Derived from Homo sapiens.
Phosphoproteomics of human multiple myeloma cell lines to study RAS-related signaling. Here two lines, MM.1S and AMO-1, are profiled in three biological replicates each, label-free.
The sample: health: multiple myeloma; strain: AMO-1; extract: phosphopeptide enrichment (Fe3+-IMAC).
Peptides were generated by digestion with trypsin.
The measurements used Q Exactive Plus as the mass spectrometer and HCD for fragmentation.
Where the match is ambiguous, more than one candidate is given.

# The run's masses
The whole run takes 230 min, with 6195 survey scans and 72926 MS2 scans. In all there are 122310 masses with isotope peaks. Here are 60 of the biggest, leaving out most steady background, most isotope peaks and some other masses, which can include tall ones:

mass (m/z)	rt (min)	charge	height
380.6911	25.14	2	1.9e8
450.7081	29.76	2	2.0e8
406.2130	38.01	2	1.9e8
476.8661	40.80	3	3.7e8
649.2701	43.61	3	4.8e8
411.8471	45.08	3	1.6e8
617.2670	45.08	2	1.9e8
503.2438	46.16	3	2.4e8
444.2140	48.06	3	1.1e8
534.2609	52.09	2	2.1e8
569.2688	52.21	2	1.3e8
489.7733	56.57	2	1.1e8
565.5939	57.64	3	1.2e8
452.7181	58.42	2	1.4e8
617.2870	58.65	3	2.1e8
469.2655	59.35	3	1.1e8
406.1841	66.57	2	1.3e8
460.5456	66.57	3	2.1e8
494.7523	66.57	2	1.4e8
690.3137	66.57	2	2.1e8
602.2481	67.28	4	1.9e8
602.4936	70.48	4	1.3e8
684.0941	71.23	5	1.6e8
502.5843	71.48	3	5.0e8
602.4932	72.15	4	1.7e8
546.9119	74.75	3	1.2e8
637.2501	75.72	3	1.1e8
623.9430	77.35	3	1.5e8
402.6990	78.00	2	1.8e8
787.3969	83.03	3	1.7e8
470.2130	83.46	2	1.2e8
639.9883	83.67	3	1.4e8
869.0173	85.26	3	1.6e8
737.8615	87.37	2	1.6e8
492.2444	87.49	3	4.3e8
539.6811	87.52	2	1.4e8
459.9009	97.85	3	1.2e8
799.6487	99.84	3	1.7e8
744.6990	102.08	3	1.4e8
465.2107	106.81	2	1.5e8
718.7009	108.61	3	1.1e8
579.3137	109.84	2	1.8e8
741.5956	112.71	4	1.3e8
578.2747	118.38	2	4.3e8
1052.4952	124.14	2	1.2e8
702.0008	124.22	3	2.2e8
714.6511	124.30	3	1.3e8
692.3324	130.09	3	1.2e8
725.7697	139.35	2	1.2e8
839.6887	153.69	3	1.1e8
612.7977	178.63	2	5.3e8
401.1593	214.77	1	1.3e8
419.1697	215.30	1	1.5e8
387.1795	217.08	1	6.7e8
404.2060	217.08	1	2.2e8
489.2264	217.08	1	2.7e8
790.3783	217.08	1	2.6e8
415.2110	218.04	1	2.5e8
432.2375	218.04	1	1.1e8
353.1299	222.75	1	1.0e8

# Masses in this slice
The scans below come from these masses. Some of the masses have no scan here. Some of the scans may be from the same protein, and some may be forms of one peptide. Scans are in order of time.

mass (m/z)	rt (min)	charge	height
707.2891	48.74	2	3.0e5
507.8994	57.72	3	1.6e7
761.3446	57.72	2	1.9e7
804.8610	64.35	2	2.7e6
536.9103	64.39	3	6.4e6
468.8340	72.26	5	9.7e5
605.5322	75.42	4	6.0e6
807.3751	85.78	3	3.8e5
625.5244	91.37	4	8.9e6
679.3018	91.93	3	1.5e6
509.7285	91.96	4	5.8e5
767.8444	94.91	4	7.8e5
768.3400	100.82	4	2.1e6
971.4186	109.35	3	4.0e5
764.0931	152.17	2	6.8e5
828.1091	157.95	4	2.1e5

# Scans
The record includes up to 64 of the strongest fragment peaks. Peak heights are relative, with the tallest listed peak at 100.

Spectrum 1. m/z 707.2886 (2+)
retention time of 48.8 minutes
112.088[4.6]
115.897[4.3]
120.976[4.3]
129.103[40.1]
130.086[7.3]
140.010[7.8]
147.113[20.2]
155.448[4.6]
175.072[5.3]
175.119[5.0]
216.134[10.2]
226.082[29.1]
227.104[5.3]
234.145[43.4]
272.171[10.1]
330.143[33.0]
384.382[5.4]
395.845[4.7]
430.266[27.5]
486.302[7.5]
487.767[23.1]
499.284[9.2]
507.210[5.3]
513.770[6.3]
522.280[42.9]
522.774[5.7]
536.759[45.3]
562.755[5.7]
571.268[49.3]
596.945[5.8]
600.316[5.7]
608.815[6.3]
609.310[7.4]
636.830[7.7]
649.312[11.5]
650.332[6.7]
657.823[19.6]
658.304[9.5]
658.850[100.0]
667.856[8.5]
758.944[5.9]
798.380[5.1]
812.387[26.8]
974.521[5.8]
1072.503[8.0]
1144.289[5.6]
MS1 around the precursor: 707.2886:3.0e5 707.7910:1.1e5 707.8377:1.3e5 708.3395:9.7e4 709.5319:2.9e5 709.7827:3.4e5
Ions assigned:
- 129.10: y1-H2O
- 130.09: y1-NH3
- 147.11: y1
- 175.07: b2
- 216.13: y2-H2O
- 234.15: y2
- 430.27: y4
- 487.77: y9-H3PO4++
- 499.28: y5-H3PO4
- 536.76: y9++
- 571.27: y10-H3PO4++
- 658.30: p-H3PO4++
- 812.39: y7
- 974.52: y9-H3PO4
- 1072.50: y9
Likeliest peptide: SSS(+79.97)PYSKS(+79.97)PVSK, strong, 95%

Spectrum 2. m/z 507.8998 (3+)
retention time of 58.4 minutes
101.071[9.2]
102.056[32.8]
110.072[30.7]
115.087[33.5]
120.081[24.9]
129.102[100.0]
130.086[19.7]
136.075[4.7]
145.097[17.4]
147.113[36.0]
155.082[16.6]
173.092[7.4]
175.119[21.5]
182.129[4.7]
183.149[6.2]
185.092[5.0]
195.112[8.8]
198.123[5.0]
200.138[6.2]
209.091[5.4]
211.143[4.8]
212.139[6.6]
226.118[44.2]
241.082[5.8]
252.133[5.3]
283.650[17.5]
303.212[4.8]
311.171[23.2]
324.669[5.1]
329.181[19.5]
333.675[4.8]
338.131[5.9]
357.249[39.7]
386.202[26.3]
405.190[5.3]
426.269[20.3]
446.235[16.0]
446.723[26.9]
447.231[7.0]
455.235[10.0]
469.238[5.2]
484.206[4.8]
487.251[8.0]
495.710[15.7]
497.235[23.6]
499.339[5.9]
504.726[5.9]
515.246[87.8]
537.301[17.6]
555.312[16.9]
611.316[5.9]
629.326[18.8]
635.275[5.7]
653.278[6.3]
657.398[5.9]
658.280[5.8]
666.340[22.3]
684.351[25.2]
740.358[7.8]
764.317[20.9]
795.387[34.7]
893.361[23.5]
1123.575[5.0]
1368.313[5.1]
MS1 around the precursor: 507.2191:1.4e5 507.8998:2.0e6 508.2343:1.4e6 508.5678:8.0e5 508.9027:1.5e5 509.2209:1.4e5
Ions assigned:
- 101.07: imm(Q)
- 102.06: imm(E)
- 129.10: y1-H2O
- 130.09: y1-NH3
- 147.11: y1
- 182.13: b2-H2O
- 183.15: int(PL-CO)
- 185.09: b4-NH3++
- 198.12: int(PQ-CO)
- 200.14: b2
- 211.14: int(PL)
- 226.12: int(PQ)
- 311.17: b3-H2O
- 329.18: b3
- 357.25: y3
- 386.20: b4
- 426.27: y4-H3PO4
- 455.24: y8-H3PO4++
- 484.21: int(EPQE)
- 487.25: a5
- 495.71: y8-NH3++
- 497.24: b5-H2O
- 515.25: b5
- 555.31: y5-H3PO4
- 635.28: y5-H2O
- 684.35: y6-H3PO4
- 740.36: b7
- 764.32: y6-H2O
- 893.36: y7-NH3
Likeliest peptide: KAEGEPQEES(+79.97)PLK, very strong, 99%

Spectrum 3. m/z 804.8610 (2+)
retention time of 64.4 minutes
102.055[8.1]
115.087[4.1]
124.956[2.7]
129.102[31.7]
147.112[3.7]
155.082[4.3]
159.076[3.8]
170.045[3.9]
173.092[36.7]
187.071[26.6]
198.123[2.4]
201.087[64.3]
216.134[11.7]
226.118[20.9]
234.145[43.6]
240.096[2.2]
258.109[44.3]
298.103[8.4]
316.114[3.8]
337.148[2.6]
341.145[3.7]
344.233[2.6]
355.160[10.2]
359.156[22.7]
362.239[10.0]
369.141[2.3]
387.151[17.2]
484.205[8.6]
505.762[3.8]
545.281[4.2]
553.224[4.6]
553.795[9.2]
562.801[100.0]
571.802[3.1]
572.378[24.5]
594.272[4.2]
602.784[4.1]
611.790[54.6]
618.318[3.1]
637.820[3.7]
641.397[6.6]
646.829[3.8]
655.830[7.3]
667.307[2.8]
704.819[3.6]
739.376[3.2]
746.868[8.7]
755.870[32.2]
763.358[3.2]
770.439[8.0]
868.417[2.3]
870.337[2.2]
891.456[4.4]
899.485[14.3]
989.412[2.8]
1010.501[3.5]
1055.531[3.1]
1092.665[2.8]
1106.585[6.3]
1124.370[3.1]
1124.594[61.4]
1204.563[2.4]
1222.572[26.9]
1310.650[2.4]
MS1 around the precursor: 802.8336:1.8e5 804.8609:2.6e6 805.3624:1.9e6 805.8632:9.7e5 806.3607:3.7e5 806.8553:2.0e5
Ions assigned:
- 102.06: imm(E)
- 129.10: y1-H2O
- 147.11: y1
- 159.08: int(EG-CO)
- 173.09: a2
- 187.07: int(EG)
- 198.12: int(PQ-CO)
- 201.09: b2
- 216.13: y2-H2O
- 226.12: int(PQ)
- 234.15: y2
- 240.10: b3-H2O
- 258.11: b3
- 298.10: int(EGE-H2O)
- 316.11: int(EGE)
- 337.15: int(EPQ-H2O)
- 344.23: y3-H2O
- 355.16: int(EPQ)
- 359.16: a4
- 362.24: y3
- 369.14: b4-H2O
- 387.15: b4
- 484.21: b5
- 562.80: y10-H3PO4++
- 572.38: y5
- 602.78: y10-H2O++
- 611.79: y10++
- 641.40: y6-H3PO4
- 655.83: y12-H3PO4++
- 667.31: y11-H2O++
- 704.82: y12++
- 739.38: y6
- 755.87: p-H3PO4++
- 770.44: y7-H3PO4
- 868.42: y7
- 899.49: y8-H3PO4
- 1124.59: y10-H3PO4
- 1204.56: y10-H2O
- 1222.57: y10
- 1310.65: y12-H3PO4
Likeliest peptide: AEGEPQEES(+79.97)PLKSK, very strong, 99%

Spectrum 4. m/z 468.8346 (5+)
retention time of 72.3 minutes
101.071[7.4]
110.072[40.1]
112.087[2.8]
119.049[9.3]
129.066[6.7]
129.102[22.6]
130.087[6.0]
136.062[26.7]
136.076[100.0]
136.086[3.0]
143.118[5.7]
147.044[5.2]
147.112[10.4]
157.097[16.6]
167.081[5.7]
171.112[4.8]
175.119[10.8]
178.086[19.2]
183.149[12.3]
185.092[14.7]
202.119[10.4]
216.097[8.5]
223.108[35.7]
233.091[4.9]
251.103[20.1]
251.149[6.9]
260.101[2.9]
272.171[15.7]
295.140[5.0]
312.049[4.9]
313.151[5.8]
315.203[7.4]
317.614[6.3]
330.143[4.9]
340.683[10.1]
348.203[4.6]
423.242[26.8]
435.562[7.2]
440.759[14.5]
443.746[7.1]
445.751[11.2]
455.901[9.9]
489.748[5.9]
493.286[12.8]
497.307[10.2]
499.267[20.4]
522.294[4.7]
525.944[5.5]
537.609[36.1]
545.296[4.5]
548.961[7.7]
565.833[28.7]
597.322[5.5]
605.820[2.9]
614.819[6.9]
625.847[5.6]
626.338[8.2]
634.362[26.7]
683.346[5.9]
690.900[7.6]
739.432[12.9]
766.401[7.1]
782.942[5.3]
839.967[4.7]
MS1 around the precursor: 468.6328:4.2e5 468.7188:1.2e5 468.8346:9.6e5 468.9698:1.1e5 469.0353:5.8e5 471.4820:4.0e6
Ions assigned:
- 101.07: imm(Q)
- 110.07: imm(H)
- 112.09: imm(R-NH3)
- 129.10: y1-H2O
- 130.09: y1-NH3
- 136.08: imm(Y)
- 147.11: y1
- 157.10: int(SP-CO)
- 167.08: int(SP-H2O)
- 185.09: int(SP)
- 216.10: int(SQ)
- 223.11: a2
- 233.09: b2-H2O
- 251.10: b2
- 251.15: int(IH)
- 295.14: int(PSQ-H2O)
- 313.15: int(PSQ)
- 315.20: y3
- 330.14: b3-H2O
- 348.20: int(PIH)
- 440.76: y8-H3PO4++
- 455.90: y11+++
- 489.75: y8++
- 525.94: y13+++
- 565.83: y10-H3PO4++
- 605.82: y10-H2O++
- 614.82: y10++
- 634.36: y11-H3PO4++
- 683.35: y11++
- 690.90: y12-H3PO4++
- 739.43: y13-H3PO4++
- 782.94: y14-H3PO4++
- 839.97: y15-H3PO4++
Likeliest peptide: YSPSQNSPIHHIPSRRS(+79.97)PAK via the M+1 peak, moderate, 75%; else YSPSQNSPIHHIPS(+79.97)RRSPAK via the M+1 peak, very weak, 20%
Too few site-determining ions to place the modification firmly.

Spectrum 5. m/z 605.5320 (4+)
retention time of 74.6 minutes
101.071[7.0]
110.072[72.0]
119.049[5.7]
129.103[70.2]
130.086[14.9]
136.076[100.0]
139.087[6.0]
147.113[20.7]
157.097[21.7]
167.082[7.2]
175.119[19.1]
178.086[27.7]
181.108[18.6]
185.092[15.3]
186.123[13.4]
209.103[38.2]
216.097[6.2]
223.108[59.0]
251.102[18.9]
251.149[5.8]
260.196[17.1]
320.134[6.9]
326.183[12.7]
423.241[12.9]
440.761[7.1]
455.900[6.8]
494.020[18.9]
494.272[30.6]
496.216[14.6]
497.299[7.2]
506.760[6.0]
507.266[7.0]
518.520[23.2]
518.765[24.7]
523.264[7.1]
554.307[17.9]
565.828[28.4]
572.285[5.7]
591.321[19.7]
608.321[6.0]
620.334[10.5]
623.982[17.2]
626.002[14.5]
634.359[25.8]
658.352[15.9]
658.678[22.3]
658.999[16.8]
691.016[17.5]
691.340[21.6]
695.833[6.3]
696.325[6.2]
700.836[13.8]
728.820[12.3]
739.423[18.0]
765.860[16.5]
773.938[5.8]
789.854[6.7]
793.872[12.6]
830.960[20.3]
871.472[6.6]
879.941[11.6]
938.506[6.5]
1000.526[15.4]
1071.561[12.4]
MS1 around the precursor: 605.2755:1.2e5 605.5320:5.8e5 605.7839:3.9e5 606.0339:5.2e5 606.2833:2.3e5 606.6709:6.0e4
Ions assigned:
- 101.07: imm(Q)
- 110.07: imm(H)
- 129.10: y1-H2O
- 130.09: y1-NH3
- 136.08: imm(Y)
- 147.11: y1
- 223.11: a2
- 251.10: b2
- 440.76: y8-H3PO4++
- 455.90: y11+++
- 497.30: y9-H3PO4++
- 565.83: y10-H3PO4++
- 634.36: y11-H3PO4++
- 739.42: y13-H3PO4++
- 879.94: y15-H3PO4++
Likeliest peptide: YSPSQNS(+79.97)PIHHIPSRRS(+79.97)PAK, weak, 60%; else YSPSQNS(+79.97)PIHHIPS(+79.97)RRSPAK, very weak, 20%
Too few site-determining ions to place the modification firmly.

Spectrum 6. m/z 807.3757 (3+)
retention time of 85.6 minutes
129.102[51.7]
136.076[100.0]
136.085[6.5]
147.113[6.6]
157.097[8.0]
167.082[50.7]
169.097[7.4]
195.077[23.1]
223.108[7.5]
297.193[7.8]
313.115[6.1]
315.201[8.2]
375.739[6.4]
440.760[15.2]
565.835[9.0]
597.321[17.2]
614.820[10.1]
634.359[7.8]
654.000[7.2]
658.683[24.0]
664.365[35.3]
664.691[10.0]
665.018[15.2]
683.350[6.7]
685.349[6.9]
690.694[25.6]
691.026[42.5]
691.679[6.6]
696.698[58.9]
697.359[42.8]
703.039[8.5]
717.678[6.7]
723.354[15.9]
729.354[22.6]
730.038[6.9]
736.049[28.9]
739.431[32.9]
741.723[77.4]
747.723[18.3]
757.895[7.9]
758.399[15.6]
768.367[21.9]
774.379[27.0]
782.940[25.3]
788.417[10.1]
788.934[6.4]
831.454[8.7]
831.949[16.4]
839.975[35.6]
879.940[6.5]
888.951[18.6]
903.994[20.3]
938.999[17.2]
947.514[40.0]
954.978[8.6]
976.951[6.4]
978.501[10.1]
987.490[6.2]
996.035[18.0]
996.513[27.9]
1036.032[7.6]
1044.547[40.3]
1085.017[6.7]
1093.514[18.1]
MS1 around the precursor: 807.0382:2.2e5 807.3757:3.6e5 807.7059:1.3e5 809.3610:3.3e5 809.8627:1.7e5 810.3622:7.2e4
Ions assigned:
- 129.10: y1-H2O
- 136.08: imm(Y)
- 147.11: y1
- 297.19: y3-H2O
- 315.20: y3
- 440.76: y8-H3PO4++
- 565.84: y10-H3PO4++
- 614.82: y10++
- 634.36: y11-H3PO4++
- 683.35: y11++
- 739.43: y13-H3PO4++
- 774.38: p-H3PO4+++
- 782.94: y14-H3PO4++
- 788.42: y13++
- 831.95: y14++
- 839.98: y15-H3PO4++
- 879.94: y15-H2O++
- 888.95: y15++
- 903.99: y16-H3PO4++
- 947.51: y17-H3PO4++
- 978.50: y8
- 987.49: y17-H2O++
- 996.04: y18-H3PO4++
- 996.51: y17++
- 1036.03: y18-H2O++
- 1093.51: b10-H3PO4
Likeliest peptide: YS(+79.97)PSQNSPIHHIPSRRS(+79.97)PAK via the M+1 peak, moderate, 70%; else YS(+79.97)PSQNSPIHHIPS(+79.97)RRSPAK via the M+1 peak, very weak, 20%
Too few site-determining ions to place the modification firmly.

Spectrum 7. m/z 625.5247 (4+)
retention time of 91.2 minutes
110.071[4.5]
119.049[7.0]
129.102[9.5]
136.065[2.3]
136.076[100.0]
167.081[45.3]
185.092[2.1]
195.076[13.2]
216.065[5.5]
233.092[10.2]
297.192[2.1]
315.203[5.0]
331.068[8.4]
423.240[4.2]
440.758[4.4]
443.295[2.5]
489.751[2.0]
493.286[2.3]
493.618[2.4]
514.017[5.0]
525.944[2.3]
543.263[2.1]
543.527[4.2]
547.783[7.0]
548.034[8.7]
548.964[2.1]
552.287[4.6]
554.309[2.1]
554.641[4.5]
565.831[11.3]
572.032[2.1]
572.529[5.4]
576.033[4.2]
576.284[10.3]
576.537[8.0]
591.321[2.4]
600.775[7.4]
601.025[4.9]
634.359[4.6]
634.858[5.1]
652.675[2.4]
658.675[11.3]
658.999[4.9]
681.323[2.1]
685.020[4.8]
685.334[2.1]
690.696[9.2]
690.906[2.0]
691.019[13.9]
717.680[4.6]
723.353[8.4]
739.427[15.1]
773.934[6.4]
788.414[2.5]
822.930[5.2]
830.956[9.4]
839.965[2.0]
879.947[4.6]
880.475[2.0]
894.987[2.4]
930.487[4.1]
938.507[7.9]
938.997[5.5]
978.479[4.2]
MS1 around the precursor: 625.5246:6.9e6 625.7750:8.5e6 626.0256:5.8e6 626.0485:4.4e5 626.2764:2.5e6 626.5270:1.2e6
Ions assigned:
- 110.07: imm(H)
- 129.10: y1-H2O
- 136.08: imm(Y)
- 233.09: b2-H3PO4
- 297.19: y3-H2O
- 315.20: y3
- 331.07: b2
- 440.76: y8-H3PO4++
- 489.75: y8++
- 525.94: y13+++
- 565.83: y10-H3PO4++
- 601.03: p-H3PO4++++
- 634.36: y11-H3PO4++
- 634.86: y11-H3PO4++ 13C
- 690.91: y12-H3PO4++
- 739.43: y13-H3PO4++
- 788.41: y13++
- 822.93: y14-H3PO4++
- 879.95: y15-H3PO4++
- 978.48: y8
Likeliest peptide: YS(+79.97)PSQNS(+79.97)PIHHIPSRRS(+79.97)PAK, moderate, 70%; else YS(+79.97)PSQNS(+79.97)PIHHIPS(+79.97)RRSPAK, very weak, 15%
Too few site-determining ions to place the modification firmly.

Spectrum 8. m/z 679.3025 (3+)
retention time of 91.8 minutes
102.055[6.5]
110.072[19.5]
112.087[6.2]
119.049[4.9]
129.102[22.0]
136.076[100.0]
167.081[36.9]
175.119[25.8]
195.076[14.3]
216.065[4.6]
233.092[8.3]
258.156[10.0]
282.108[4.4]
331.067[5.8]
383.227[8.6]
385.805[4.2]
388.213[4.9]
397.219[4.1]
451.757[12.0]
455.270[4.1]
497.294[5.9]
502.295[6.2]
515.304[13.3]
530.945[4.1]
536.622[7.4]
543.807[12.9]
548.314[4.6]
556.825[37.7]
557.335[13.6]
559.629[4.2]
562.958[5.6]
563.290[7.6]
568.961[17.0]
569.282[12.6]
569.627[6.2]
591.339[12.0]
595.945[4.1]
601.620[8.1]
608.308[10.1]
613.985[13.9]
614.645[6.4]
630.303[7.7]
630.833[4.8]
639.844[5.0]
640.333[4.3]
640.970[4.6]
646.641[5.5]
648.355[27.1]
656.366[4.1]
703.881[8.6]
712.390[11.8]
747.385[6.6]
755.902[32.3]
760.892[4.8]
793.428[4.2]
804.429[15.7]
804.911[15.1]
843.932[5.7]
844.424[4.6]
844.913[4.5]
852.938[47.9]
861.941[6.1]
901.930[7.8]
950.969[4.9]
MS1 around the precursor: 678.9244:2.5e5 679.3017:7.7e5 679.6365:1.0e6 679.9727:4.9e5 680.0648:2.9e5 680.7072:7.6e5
Ions assigned:
- 110.07: imm(H)
- 112.09: imm(R-NH3)
- 136.08: imm(Y)
- 175.12: y1
- 233.09: b2-H3PO4
- 258.16: y4++
- 331.07: b2
- 383.23: y6++
- 451.76: y7++
- 497.29: y4-H2O
- 515.30: y4
- 548.31: y9-NH3++
- 556.83: y9++
- 569.28: y14+++
- 591.34: y10-H3PO4++
- 646.64: p-H3PO4+++
- 648.36: y11-H3PO4++
- 712.39: y12-H3PO4++
- 755.90: y13-H3PO4++
- 804.43: y14-H3PO4++
Likeliest peptide: YS(+79.97)PSQNS(+79.97)PIHHIPSRR, strong, 95%

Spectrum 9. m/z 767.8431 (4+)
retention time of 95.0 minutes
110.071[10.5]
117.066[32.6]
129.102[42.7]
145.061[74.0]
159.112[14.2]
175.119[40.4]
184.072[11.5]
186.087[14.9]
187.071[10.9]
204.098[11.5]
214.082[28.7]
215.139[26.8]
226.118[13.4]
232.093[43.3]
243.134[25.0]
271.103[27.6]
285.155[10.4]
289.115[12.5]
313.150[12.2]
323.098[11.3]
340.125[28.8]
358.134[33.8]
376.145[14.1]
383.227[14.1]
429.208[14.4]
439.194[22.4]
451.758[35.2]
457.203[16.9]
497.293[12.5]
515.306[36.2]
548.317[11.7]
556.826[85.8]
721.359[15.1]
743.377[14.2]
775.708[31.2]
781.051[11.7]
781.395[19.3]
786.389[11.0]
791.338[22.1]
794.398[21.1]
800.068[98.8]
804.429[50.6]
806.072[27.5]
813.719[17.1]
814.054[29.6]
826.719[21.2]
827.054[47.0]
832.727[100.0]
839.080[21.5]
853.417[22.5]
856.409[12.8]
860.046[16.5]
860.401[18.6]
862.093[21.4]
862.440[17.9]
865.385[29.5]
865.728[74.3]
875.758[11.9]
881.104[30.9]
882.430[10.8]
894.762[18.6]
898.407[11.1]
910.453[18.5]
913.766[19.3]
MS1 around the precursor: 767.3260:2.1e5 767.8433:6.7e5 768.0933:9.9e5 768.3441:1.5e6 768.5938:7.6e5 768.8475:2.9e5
Ions assigned:
- 110.07: imm(H)
- 117.07: a2
- 145.06: b2
- 175.12: y1
- 204.10: a3
- 214.08: b3-H2O
- 232.09: b3
- 271.10: b4-H2O
- 289.12: b4
- 313.15: int(PSQ)
- 358.13: b5-H2O
- 376.15: b5
- 383.23: y6++
- 451.76: y7++
- 457.20: b6-H2O
- 497.29: y4-H2O
- 515.31: y4
- 548.32: y9-NH3++
- 556.83: y9++
- 804.43: y14-H3PO4++
- 853.42: y14++
- 865.39: y22+++
- 898.41: y23+++
Likeliest peptide: SGSGSVGNGSSRYS(+79.97)PSQNS(+79.97)PIHHIPSRR, weak, 50%; else SGSGSVGNGSSRYS(+79.97)PS(+79.97)QNSPIHHIPSRR, very weak, 10%; else SGSGSVGNGSS(+79.97)RYSPSQNS(+79.97)PIHHIPSRR, very weak, 10%; else SGSGSVGNGS(+79.97)SRYSPSQNS(+79.97)PIHHIPSRR, very weak, 10%
Too few site-determining ions to place the modification firmly.

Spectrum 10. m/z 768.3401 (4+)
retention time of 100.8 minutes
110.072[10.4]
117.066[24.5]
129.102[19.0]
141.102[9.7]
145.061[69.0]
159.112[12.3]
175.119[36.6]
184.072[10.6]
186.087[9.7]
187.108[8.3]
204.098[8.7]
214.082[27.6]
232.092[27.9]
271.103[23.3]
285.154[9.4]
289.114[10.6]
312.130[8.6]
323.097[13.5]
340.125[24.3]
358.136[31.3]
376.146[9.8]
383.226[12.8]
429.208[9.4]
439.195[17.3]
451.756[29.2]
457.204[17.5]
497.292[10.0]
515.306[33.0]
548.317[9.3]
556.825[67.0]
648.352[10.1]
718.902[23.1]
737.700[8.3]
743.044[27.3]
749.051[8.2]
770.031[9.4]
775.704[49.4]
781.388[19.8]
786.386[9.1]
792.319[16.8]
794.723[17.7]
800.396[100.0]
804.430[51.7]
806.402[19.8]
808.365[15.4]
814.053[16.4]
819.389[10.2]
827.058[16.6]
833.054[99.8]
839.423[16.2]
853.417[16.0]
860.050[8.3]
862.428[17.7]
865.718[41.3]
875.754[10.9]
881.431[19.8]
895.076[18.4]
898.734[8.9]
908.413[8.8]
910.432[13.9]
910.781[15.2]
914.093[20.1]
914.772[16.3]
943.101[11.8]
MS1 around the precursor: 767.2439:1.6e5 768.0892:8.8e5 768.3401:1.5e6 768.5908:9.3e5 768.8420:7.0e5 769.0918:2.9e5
Ions assigned:
- 110.07: imm(H)
- 117.07: a2
- 145.06: b2
- 159.11: int(SV-CO)
- 175.12: y1
- 187.11: int(SV)
- 204.10: a3
- 214.08: b3-H2O
- 232.09: b3
- 271.10: b4-H2O
- 289.11: b4
- 358.14: b5-H2O
- 376.15: b5
- 383.23: y6++
- 451.76: y7++
- 457.20: b6-H2O
- 497.29: y4-H2O
- 515.31: y4
- 548.32: y9-NH3++
- 556.83: y9++
- 648.35: y11-H3PO4++
- 804.43: y14-H3PO4++
- 808.37: y20+++
- 853.42: y14++
- 865.72: y22+++
- 898.73: y23+++
Likeliest peptide: SGSGSVGN(+0.98)GS(+79.97)SRYSPSQNS(+79.97)PIHHIPSRR via the M+1 peak, moderate, 65%; else SGSGSVGNGSSRYS(+79.97)PSQNS(+79.97)PIHHIPSRR via the M+2 peak, very weak, 15%

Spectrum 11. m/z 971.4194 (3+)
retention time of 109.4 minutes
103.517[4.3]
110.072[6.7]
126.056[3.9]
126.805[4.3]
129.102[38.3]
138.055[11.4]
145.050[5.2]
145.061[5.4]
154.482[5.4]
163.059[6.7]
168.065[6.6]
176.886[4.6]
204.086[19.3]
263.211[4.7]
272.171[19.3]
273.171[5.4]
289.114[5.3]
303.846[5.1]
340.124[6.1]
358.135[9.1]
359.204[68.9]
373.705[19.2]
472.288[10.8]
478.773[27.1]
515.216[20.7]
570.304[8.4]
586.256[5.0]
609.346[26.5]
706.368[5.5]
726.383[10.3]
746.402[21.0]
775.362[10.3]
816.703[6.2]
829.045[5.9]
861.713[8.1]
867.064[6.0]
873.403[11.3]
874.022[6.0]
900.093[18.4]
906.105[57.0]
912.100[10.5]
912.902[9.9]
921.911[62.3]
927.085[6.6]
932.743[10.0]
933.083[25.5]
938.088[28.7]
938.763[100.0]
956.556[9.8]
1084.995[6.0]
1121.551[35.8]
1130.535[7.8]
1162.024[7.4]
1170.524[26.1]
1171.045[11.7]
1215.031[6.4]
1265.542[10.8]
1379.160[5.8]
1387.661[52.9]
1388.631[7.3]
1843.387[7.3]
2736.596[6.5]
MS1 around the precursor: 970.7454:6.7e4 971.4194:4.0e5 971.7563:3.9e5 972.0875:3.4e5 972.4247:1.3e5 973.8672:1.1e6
Ions assigned:
- 110.07: imm(H)
- 145.06: b2
- 289.11: b4
- 358.14: b5-H2O
- 359.20: y3
- 373.71: y6++
- 472.29: y4
- 478.77: y8++
- 570.30: y10-H3PO4++
- 609.35: y5
- 726.38: y13-H3PO4++
- 746.40: y6
- 775.36: y13++
- 938.76: p-H3PO4+++
- 1085.00: y19-H3PO4++
- 1170.52: y21-H3PO4++
- 1265.54: b14-H3PO4
Likeliest peptide: SGSGSVGNGSSRYS(+79.97)PSQNS(+79.97)PIHHIPSR, weak, 55%; else SGSGSVGNGS(+79.97)SRYSPSQNS(+79.97)PIHHIPSR, very weak, 15%; else SGSGSVGNGSS(+79.97)RYSPSQNS(+79.97)PIHHIPSR, very weak, 15%
Too few site-determining ions to place the modification firmly.

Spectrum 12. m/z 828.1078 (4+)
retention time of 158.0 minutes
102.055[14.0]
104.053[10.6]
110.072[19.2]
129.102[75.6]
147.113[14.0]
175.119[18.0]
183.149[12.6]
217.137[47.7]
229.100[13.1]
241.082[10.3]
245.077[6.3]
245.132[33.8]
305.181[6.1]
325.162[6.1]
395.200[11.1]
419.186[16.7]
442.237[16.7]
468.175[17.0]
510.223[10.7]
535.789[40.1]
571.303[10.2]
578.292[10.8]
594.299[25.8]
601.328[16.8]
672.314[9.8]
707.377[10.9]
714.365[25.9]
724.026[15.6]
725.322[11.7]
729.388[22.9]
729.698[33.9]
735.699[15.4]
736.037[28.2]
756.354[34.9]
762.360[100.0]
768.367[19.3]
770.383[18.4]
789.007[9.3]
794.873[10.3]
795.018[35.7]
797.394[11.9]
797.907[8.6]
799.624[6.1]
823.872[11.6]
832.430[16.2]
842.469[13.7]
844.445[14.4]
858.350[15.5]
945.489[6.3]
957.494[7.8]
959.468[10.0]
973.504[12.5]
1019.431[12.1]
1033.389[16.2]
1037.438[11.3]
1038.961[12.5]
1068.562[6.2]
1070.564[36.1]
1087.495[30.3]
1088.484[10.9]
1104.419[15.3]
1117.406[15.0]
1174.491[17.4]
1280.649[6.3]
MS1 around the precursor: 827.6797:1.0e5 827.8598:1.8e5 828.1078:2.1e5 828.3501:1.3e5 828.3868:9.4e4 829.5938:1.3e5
Ions assigned:
- 104.05: imm(M)
- 110.07: imm(H)
- 129.10: y1-H2O
- 147.11: y1
- 305.18: y3
- 395.20: int(VHSA)
- 442.24: y4
- 535.79: y10++
- 571.30: y11++
- 725.32: y21+++
- 729.39: y7
- 842.47: y8
- 973.50: y9
- 1037.44: b10-H3PO4
- 1038.96: y20++
- 1070.56: y10
- 1087.50: y21++
- 1117.41: b10-H2O
Likeliest peptide: S(+79.97)PHS(+79.97)PSPIATPPSQSSSC(+57.02)SDAPMLSTVHSAK via the M+1 peak, very weak, 25%; else S(+79.97)PHSPS(+79.97)PIATPPSQSSSC(+57.02)SDAPMLSTVHSAK via the M+1 peak, very weak, 25%; else SPHS(+79.97)PS(+79.97)PIATPPSQSSSC(+57.02)SDAPMLSTVHSAK via the M+1 peak, very weak, 20%; else SPHS(+79.97)PSPIAT(+79.97)PPSQSSSC(+57.02)SDAPMLSTVHSAK via the M+1 peak, very weak, 5%
Too few site-determining ions to place the modification firmly.

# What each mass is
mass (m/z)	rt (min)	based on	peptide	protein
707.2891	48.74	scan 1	SSS(+79.97)PYSKS(+79.97)PVSK	BCLAF1
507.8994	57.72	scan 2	KAEGEPQEES(+79.97)PLK	BCLAF1
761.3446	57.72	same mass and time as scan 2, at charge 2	KAEGEPQEES(+79.97)PLK	BCLAF1
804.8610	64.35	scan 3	AEGEPQEES(+79.97)PLKSK	BCLAF1
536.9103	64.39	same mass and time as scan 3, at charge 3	AEGEPQEES(+79.97)PLKSK	BCLAF1
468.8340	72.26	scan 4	YSPSQNSPIHHIPSRRS(+79.97)PAK via the M+1 peak (site uncertain)	BCLAF1
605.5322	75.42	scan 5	YSPSQNS(+79.97)PIHHIPSRRS(+79.97)PAK (site uncertain)	BCLAF1
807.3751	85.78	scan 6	YS(+79.97)PSQNSPIHHIPSRRS(+79.97)PAK via the M+1 peak (site uncertain)	BCLAF1
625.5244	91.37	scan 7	YS(+79.97)PSQNS(+79.97)PIHHIPSRRS(+79.97)PAK (site uncertain)	BCLAF1
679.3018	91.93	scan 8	YS(+79.97)PSQNS(+79.97)PIHHIPSRR	BCLAF1
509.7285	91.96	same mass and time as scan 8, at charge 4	YS(+79.97)PSQNS(+79.97)PIHHIPSRR	BCLAF1
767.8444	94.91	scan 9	SGSGSVGNGSSRYS(+79.97)PSQNS(+79.97)PIHHIPSRR (only a guess)	BCLAF1, if the peptide is right
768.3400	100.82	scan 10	SGSGSVGN(+0.98)GS(+79.97)SRYSPSQNS(+79.97)PIHHIPSRR via the M+1 peak (uncertain)	BCLAF1, if the peptide is right
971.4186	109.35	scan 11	SGSGSVGNGSSRYS(+79.97)PSQNS(+79.97)PIHHIPSR (uncertain)	BCLAF1, if the peptide is right
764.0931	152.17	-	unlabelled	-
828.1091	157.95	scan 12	S(+79.97)PHS(+79.97)PSPIATPPSQSSSC(+57.02)SDAPMLSTVHSAK via the M+1 peak (only a guess)	BCLAF1, if the peptide is right

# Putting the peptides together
- Scans 1, 2, 3, 4, 5, 6, 7 and 8: 5 peptides of Bcl-2-associated transcription factor 1 (BCLAF1, Q9NYF8). These scans cover residues 146-157, 168-182 and 284-303 of its 920 residues. Scans 9, 10, 11 and 12 may belong here too.